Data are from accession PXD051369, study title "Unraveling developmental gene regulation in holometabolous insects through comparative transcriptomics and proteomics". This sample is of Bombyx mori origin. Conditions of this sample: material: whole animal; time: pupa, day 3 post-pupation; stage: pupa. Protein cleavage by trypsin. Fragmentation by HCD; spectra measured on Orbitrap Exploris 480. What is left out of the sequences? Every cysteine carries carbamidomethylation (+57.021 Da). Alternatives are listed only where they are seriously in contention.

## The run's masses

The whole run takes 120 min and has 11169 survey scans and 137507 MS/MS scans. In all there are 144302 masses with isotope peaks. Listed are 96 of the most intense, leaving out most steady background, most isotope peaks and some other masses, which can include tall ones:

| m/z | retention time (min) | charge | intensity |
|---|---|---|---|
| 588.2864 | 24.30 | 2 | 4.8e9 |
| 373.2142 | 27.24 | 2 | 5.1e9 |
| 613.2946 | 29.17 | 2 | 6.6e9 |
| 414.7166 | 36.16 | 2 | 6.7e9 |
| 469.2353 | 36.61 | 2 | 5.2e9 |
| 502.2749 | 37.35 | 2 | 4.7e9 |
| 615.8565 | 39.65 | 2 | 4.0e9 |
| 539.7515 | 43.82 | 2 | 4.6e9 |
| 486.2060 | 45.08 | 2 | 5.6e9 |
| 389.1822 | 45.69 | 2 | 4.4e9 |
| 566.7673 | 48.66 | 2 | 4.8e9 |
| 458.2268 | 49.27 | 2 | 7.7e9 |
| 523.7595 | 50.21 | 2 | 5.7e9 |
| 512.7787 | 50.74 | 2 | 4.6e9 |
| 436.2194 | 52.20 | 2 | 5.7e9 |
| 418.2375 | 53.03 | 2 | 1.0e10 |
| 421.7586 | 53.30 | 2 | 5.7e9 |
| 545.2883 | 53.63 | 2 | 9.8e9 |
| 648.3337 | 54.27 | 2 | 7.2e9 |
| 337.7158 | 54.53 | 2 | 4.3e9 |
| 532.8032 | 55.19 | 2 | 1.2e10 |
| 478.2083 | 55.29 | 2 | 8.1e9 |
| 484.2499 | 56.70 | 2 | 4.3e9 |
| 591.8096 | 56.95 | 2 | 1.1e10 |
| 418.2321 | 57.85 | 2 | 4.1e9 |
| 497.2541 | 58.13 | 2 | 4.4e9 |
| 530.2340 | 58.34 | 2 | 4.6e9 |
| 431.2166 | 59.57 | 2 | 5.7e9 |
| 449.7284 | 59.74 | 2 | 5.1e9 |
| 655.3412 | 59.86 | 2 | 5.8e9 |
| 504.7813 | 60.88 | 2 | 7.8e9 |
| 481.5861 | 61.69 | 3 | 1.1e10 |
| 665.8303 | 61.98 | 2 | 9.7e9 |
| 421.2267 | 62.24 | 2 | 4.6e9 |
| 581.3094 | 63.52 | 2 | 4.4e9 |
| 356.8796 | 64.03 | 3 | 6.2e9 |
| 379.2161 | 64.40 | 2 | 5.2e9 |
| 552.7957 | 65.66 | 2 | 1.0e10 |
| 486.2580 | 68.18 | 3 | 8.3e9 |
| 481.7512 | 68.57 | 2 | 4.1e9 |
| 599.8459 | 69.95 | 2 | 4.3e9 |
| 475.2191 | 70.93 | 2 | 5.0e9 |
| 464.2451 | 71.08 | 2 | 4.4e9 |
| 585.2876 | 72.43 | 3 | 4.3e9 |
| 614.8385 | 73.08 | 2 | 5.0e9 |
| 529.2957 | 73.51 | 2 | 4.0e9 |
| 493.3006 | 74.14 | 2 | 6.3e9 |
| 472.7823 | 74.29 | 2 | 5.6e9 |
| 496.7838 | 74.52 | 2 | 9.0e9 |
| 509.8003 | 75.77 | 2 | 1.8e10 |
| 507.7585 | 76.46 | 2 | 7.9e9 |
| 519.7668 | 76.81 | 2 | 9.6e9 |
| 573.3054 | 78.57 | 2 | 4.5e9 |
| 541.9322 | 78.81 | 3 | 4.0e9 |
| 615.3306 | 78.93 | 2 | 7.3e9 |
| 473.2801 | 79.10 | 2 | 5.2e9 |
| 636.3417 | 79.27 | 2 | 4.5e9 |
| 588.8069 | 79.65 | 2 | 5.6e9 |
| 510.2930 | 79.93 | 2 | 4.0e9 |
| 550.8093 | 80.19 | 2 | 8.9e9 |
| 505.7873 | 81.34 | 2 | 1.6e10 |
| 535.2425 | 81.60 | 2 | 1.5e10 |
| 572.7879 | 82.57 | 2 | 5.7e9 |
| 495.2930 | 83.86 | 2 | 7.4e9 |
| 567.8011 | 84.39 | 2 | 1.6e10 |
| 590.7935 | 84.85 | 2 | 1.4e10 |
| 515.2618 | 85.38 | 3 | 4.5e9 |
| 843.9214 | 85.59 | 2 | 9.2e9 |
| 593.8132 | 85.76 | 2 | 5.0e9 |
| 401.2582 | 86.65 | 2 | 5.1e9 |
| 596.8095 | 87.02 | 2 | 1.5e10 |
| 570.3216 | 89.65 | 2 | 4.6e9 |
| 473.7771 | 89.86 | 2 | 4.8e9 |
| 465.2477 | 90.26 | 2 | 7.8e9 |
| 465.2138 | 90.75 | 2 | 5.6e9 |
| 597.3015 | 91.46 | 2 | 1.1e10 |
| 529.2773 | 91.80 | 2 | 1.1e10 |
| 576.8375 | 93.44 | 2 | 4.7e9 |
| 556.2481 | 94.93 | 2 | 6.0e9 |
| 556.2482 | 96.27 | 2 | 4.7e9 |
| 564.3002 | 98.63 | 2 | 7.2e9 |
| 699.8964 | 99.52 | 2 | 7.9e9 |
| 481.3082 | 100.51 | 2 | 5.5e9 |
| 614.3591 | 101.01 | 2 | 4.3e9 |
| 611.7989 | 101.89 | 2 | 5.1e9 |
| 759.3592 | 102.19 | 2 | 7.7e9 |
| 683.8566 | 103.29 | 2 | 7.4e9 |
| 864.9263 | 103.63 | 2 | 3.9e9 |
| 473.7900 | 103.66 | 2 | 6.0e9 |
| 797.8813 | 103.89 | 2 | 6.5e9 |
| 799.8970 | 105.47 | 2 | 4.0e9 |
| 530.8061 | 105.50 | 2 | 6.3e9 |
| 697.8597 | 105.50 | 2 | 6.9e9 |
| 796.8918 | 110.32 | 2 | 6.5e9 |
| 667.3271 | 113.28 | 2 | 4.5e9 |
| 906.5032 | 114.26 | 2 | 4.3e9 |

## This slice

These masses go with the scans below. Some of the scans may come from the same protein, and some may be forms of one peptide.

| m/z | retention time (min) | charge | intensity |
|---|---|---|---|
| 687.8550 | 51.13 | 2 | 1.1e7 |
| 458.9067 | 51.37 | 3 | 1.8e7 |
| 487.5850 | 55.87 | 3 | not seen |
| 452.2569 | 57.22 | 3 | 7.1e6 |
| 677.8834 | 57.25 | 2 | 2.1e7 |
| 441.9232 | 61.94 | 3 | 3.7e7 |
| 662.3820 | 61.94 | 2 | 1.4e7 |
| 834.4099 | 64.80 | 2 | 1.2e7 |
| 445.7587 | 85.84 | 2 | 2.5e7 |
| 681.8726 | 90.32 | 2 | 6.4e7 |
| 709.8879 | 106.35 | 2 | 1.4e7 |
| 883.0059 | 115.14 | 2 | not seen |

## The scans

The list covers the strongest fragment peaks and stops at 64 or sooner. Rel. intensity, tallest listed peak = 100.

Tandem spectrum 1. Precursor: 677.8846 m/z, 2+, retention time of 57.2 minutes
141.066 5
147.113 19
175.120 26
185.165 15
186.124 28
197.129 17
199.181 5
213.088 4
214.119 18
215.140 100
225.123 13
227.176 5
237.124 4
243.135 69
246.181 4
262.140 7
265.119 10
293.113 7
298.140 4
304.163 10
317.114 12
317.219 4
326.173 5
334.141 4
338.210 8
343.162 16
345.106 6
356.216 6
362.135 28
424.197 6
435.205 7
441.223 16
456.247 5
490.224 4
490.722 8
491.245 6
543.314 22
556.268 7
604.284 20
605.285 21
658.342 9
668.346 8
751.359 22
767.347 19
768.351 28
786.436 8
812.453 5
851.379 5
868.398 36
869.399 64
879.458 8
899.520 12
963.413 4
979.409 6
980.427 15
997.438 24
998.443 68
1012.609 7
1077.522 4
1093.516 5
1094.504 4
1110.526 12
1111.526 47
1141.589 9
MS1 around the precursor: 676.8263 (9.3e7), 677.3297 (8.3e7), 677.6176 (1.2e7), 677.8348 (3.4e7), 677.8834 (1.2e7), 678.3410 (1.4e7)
Interpreted peaks:
147.113	y1+ +K
246.181	y2+ +V
317.219	y3+ +A
543.314	y5+ +PE
658.342	y6+ +D
786.436	y7+ +K
899.520	y8+ +L
1012.609	y9+ +I
214.119	b2+ +NV
343.162	b3+ +E
456.247	b4+ +I
812.453	b7+ +LKD
186.124	a2+
Candidate peptides: {"NVEILKDPEAVK": "99%"}
Looks chimeric with: ELLETYYHER, charge 2, m/z 676.83; its peaks: y1+ 175.120, b2+ 243.135, y2+ 304.163, b3+ 356.216, y3+ 441.223, y4+ 604.284, y5+ 767.347, y6+ 868.398, y7+ 997.438, y8+ 1110.526

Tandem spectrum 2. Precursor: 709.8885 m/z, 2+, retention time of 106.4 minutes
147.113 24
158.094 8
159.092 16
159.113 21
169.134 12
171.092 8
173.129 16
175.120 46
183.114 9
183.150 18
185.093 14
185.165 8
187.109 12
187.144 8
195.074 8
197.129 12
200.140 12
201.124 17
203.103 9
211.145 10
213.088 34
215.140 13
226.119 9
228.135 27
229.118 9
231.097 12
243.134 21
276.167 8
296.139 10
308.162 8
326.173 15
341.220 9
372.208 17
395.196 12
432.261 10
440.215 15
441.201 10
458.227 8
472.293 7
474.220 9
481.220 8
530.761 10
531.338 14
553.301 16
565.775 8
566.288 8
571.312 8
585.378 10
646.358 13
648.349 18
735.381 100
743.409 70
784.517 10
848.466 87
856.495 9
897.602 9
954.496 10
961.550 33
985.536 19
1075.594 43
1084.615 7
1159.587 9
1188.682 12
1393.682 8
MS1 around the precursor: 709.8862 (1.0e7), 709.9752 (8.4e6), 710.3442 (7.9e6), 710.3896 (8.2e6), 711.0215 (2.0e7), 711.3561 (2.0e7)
Interpreted peaks:
175.120	y1+ +R
276.167	y2+ +T
648.349	y5+ +SWV
735.381	y6+ +S
848.466	y7+ +I
961.550	y8+ +L
1075.594	y9+ +N
1188.682	y10+ +L
231.097	b2+ +ET
458.227	b4+ +LN
571.312	b5+ +L
158.094	y1-NH3+
213.088	b2-H2O+
326.173	b3-H2O+
440.215	b4-H2O+
441.201	b4-NH3+
553.301	b5-H2O+
203.103	a2+
173.129	IS-CO internal
183.114	IS-H2O internal
187.144	TL-CO internal
197.129	TL-H2O internal
200.140	LN-CO internal
201.124	IS internal
215.140	TL internal
228.135	LN internal
341.220	LNL internal
159.092	imm(W)
Candidate peptides: {"ETLNLISSWVTR": "99%"}

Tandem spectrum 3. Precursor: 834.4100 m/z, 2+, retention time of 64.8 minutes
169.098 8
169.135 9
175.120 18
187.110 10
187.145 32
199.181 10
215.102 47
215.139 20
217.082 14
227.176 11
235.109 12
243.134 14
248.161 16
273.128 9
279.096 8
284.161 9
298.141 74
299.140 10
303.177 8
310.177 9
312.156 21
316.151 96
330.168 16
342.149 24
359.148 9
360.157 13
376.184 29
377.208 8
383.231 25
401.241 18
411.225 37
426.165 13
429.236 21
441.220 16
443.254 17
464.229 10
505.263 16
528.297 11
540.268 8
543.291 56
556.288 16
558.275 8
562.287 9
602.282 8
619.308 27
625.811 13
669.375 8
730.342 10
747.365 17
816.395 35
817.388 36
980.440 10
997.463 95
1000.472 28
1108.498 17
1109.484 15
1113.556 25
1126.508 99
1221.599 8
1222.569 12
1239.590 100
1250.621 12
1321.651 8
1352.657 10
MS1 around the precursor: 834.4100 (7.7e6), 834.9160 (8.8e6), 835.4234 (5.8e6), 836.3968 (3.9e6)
Interpreted peaks:
248.161	y2+ +TK
377.208	y3+ +E
505.263	y4+ +Q
619.308	y5+ +N
747.365	y6+ +Q
997.463	y8+ +YS
1126.508	y9+ +E
1239.590	y10+ +L
215.102	b2+ +VD
316.151	b3+ +T
429.236	b4+ +I
602.282	y5-NH3+
730.342	y6-NH3+
816.395	y7-H2O+
980.440	y8-NH3+
1108.498	y9-H2O+
1109.484	y9-NH3+
1222.569	y10-NH3+
298.141	b3-H2O+
411.225	b4-H2O+
187.110	a2+
401.241	a4+
187.145	TI-CO internal
199.181	IL-CO internal
215.139	TI internal
217.082	DT internal
227.176	IL internal
243.134	LE internal
312.156	DTI-H2O internal
330.168	DTI internal
443.254	DTIL internal
Candidate peptides: {"VDTILEYSQNQETK": "99%"}

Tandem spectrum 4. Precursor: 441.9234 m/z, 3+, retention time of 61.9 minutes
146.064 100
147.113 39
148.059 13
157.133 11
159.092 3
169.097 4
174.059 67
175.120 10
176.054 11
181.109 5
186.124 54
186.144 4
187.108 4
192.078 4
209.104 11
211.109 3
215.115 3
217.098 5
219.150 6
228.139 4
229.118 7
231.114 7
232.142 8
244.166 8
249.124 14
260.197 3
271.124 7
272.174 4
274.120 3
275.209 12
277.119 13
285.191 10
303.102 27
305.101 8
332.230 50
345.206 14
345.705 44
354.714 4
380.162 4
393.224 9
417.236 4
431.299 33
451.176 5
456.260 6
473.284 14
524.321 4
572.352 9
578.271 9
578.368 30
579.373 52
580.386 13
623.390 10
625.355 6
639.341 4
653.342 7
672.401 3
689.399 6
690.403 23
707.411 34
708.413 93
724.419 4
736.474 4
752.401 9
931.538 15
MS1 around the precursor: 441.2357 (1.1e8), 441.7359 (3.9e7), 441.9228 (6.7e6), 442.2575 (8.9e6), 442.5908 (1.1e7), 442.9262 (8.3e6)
Interpreted peaks:
175.120	y1+ +R
232.142	y2+ +G
473.284	y4+ +QL
572.352	y5+ +V
931.538	y8+ +PYV
393.224	b4+
653.342	b6+ +PY
215.115	y2-NH3+
456.260	y4-NH3+
417.236	b8-H2O++
157.133	a2+
Candidate peptides: {"ALAHPYVVQLGR": "90%"}

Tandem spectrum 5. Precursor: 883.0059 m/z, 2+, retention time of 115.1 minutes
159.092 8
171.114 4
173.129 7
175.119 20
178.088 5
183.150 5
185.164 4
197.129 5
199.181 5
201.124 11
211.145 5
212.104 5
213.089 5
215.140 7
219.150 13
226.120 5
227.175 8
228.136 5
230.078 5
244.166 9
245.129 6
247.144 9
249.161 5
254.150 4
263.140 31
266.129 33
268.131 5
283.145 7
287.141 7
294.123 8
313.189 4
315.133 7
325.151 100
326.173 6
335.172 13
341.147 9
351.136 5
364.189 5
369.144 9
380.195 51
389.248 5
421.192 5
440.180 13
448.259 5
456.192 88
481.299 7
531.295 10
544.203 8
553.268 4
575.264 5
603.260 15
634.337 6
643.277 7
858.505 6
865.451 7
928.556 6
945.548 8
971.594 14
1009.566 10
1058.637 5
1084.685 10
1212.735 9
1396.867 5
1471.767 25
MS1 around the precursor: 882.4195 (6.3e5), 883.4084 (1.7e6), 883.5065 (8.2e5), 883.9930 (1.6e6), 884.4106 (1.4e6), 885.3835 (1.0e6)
Interpreted peaks:
175.119	y1+ +R
389.248	y3+ +LT
858.505	y7+
971.594	y8+ +L
1084.685	y9+ +I
1212.735	y10+ +Q
1396.867	y12+ +AL
369.144	b2+ +(ac)-YY
440.180	b3+ +A
553.268	b4+ +L
351.136	b2-H2O+
178.088	a1+
341.147	a2+
Candidate peptides: {"(ac)-YYALQILEQVILTR": "85%"}

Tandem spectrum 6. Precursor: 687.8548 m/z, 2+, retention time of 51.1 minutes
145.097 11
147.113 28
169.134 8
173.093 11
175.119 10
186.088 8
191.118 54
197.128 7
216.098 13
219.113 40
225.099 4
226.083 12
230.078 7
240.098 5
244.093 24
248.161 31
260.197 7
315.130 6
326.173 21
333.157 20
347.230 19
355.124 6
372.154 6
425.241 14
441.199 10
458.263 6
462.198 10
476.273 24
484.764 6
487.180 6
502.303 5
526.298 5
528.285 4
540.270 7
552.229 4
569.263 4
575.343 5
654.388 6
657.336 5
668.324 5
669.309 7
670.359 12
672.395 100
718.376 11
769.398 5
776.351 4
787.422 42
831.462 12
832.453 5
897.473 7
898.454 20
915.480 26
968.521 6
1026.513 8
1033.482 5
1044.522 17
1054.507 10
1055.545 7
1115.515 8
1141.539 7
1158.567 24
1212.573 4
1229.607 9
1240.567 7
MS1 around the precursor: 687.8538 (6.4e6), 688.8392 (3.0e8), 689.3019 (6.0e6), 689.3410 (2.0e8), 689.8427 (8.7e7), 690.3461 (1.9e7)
Interpreted peaks:
147.113	y1+ +K
260.197	y2+ +I
502.303	y4+ +NQ
718.376	y6+ +TD
831.462	y7+ +L
968.521	y8+ +H
484.764	y8++
1055.545	y9+ +S
528.285	y9++
173.093	b2+ +TA
657.336	b6+
1115.515	b10+
145.097	a2+
Candidate peptides: {"TAFSHLTDNQIK": "90%"}
Looks chimeric with: FANEQDPVEVTK, charge 2, m/z 688.84; its peaks: b2+ 219.113, y2+ 248.161, b3+ 333.157, y3+ 347.230, b4+ 462.198, y4+ 476.273, y5+ 575.343, y6+ 672.395, y7+ 787.422, y8+ 915.480, y9+ 1044.522, y10+ 1158.567, y11+ 1229.607

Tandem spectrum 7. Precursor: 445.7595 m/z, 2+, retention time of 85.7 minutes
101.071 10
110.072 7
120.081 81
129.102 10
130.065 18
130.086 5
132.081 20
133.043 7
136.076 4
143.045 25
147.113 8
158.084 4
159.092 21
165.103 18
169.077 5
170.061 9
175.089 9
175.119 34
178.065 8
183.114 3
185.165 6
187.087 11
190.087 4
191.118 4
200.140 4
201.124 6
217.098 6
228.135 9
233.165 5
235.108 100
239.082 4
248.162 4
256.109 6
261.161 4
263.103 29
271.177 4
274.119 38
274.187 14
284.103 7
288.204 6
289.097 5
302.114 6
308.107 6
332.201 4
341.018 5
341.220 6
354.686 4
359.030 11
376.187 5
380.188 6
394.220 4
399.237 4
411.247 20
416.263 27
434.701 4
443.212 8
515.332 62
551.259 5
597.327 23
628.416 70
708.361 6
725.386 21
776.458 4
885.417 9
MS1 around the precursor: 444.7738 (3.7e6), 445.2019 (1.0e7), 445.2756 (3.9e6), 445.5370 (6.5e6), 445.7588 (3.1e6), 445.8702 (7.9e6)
Interpreted peaks:
175.119	y1+ +R
288.204	y2+ +I
416.263	y3+ +Q
515.332	y4+ +V
628.416	y5+ +L
263.103	b2+ +DF
376.187	b3+ +L
271.177	y2-NH3+
399.237	y3-NH3+
235.108	a2+
200.140	VQ-CO internal
228.135	VQ internal
233.165	FL-CO internal
261.161	FL internal
341.220	LVQ internal
101.071	imm(Q)
120.081	imm(F)
Candidate peptides: {"DFLVQIR": "98%"}
Looks chimeric with: DWFCQWHVR, charge 3, m/z 445.20; its peaks: y2+ 274.187, b2+ 302.114, y3+ 411.247, y4+ 597.327, y5+ 725.386, y6+ 885.417

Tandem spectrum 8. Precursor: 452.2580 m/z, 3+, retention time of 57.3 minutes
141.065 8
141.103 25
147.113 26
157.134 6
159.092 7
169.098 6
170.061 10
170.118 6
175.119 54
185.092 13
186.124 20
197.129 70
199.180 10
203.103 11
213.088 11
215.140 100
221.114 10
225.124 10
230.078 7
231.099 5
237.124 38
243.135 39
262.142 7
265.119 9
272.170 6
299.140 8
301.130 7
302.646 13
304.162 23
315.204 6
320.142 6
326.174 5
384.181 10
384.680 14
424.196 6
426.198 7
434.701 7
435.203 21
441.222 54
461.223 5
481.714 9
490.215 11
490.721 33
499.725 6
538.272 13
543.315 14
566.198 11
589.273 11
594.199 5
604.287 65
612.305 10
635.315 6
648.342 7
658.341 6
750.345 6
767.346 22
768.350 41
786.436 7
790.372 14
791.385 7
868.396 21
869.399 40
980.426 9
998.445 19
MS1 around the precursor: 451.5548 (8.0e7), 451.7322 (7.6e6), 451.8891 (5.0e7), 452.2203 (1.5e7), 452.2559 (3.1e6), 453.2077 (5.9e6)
The same neutral mass as scan 1, in a different charge state and at about the same time. Recurring here: that scan's y1+, y5+, y6+ and y7+.
Interpreted peaks:
147.113	y1+ +K
543.315	y5+
658.341	y6+ +D
786.436	y7+ +K
186.124	a2+
Candidate peptides: {"NVEILKDPEAVK": "90%"}

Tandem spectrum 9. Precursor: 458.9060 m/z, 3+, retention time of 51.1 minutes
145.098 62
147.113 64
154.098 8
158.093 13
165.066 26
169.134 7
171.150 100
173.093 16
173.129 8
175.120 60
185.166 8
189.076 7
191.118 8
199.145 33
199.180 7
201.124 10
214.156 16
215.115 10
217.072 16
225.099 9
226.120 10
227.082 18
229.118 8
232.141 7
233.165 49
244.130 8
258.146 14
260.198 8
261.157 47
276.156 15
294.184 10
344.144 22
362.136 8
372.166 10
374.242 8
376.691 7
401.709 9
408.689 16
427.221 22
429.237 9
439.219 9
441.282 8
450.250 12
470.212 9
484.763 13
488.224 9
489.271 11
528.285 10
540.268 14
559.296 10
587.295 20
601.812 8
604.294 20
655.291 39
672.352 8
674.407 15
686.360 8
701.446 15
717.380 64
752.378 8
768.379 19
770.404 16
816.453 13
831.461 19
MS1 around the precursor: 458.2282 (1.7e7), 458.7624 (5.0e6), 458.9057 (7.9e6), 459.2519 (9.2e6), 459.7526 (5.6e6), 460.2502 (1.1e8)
The same neutral mass as scan 6, in a different charge state and at about the same time. Recurring here: scan 6's b2+, y1+, y2+, y7+, y8++ and y9++.
Interpreted peaks:
147.113	y1+ +K
260.198	y2+ +I
831.461	y7+
484.763	y8++ +H
528.285	y9++ +S
601.812	y10++ +F
173.093	b2+ +TA
145.098	a2+
Candidate peptides: {"TAFSHLTDNQIK": "99%"}
Looks chimeric with: VVLDDINK, charge 2, m/z 458.26; its peaks: b2+ 199.145, y2+ 261.157, y3+ 374.242, y4+ 489.271, y5+ 604.294, y6+ 717.380, y7+ 816.453

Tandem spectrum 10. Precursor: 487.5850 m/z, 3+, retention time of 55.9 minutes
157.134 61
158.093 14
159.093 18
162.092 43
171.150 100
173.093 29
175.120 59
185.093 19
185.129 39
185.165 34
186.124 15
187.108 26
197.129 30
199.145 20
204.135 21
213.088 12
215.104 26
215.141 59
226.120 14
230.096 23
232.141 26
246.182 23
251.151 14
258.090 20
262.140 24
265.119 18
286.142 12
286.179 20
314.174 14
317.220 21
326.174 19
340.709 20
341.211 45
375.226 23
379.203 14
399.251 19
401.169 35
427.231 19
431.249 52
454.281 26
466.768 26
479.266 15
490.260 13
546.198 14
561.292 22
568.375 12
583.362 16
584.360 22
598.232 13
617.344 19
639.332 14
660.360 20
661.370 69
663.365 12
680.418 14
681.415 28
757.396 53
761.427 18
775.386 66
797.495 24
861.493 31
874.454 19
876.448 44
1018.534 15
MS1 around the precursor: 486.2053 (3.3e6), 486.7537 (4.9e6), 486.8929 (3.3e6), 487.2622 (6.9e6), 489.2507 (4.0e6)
Interpreted peaks:
204.135	y2+ +GK
317.220	y3+ +L
454.281	y4+ +H
617.344	y5+ +Y
1018.534	y9+
185.129	b2+ +IA
186.124	y2-H2O+
187.108	y2-NH3+
157.134	a2+
Candidate peptides: {"IAPCSSNLYHLGK at M+1": "85%"}

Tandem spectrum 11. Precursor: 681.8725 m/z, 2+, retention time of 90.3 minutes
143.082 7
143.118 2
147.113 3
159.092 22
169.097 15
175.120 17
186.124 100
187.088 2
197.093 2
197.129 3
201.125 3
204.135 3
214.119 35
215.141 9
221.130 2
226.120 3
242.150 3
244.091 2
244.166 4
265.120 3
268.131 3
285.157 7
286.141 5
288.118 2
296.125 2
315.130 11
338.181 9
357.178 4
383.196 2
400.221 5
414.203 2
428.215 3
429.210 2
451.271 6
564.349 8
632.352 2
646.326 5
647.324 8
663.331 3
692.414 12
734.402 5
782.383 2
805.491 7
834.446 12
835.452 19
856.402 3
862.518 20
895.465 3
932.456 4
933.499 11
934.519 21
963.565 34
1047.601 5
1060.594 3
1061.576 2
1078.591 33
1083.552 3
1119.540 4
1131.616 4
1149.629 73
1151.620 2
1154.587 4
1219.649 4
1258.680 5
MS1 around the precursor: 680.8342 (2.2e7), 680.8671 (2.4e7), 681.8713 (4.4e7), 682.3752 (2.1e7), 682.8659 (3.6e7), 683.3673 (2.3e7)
Interpreted peaks:
175.120	y1+ +R
338.181	y2+ +Y
451.271	y3+ +L
564.349	y4+ +I
692.414	y5+ +Q
805.491	y6+ +L
862.518	y7+ +G
963.565	y8+ +T
1078.591	y9+ +D
1149.629	y10+ +A
214.119	b2+ +NV
285.157	b3+ +A
1131.616	y10-H2O+
197.093	b2-NH3+
268.131	b3-NH3+
186.124	a2+
242.150	LQ internal
286.141	VAD internal
288.118	ADT internal
400.221	TGLQ internal
Candidate peptides: {"NVADTGLQILYR": "99%"}
Looks chimeric with: AAGDIVTTASWLR, charge 2, m/z 680.87; its peaks: b2+ 143.082, b4+ 315.130, b5+ 428.215, y5+ 632.352, y7+ 834.446

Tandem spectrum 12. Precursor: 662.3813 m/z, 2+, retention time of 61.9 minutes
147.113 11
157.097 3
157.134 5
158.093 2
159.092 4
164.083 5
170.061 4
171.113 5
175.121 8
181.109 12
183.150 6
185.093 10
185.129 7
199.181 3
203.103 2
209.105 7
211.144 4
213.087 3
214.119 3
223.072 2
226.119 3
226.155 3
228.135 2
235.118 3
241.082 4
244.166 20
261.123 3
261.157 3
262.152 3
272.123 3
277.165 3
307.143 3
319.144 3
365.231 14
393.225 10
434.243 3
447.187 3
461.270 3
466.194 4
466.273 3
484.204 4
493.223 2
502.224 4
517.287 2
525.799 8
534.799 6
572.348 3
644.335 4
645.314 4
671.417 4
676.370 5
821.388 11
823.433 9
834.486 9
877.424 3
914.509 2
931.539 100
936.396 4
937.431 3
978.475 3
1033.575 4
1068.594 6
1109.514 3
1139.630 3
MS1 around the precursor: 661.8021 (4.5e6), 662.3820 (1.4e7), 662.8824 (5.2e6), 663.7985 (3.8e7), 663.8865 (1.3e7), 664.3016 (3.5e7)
The same neutral mass as scan 4, at another charge and at about the same time. The peaks in common include scan 4's b4+, y1+, y5+ and y8+.
Interpreted peaks:
175.121	y1+ +R
572.348	y5+
671.417	y6+ +V
834.486	y7+ +Y
931.539	y8+ +P
466.273	y8++
1068.594	y9+ +H
534.799	y9++
1139.630	y10+ +A
185.129	b2+ +AL
393.225	b4+ +AH
158.093	y1-NH3+
914.509	y8-NH3+
157.134	a2+
365.231	a4+
171.113	LG internal
181.109	AH-CO internal
209.105	AH internal
228.135	VQ internal
235.118	HP internal
261.123	PY internal
Candidate peptides: {"ALAHPYVVQLGR": "99%"}

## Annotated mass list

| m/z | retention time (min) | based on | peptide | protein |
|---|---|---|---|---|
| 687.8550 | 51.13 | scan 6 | TAFSHLTDNQIK | Exportin-1 (A0A8R1WJ60) |
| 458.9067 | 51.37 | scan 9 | TAFSHLTDNQIK | Exportin-1 (A0A8R1WJ60) |
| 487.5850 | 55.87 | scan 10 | IAPCSSNLYHLGK at M+1 | Exportin-1 (A0A8R1WJ60) |
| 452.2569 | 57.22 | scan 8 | NVEILKDPEAVK | Exportin-1 (A0A8R1WJ60) |
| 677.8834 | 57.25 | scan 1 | NVEILKDPEAVK | Exportin-1 (A0A8R1WJ60) |
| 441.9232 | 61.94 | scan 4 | ALAHPYVVQLGR | Exportin-1 (A0A8R1WJ60) |
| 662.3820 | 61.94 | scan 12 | ALAHPYVVQLGR | Exportin-1 (A0A8R1WJ60) |
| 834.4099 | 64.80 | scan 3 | VDTILEYSQNQETK | Exportin-1 (A0A8R1WJ60) |
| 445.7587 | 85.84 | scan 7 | DFLVQIR | Exportin-1 (A0A8R1WJ60) |
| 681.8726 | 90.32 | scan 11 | NVADTGLQILYR | Exportin-1 (A0A8R1WJ60) |
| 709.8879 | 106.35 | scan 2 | ETLNLISSWVTR | Exportin-1 (A0A8R1WJ60) |
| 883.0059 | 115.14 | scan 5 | (ac)-YYALQILEQVILTR | Exportin-1 (A0A8R1WJ60) |

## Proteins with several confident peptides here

- Scans 1, 2, 3, 4, 5, 6, 7, 8, 9, 10, 11 and 12: 9 peptides of Exportin-1 (A0A8R1WJ60). These scans cover residues 58-85, 377-389, 663-674, 689-700, 742-753, 877-888, 971-982 and 1004-1010 of its 1058 residues.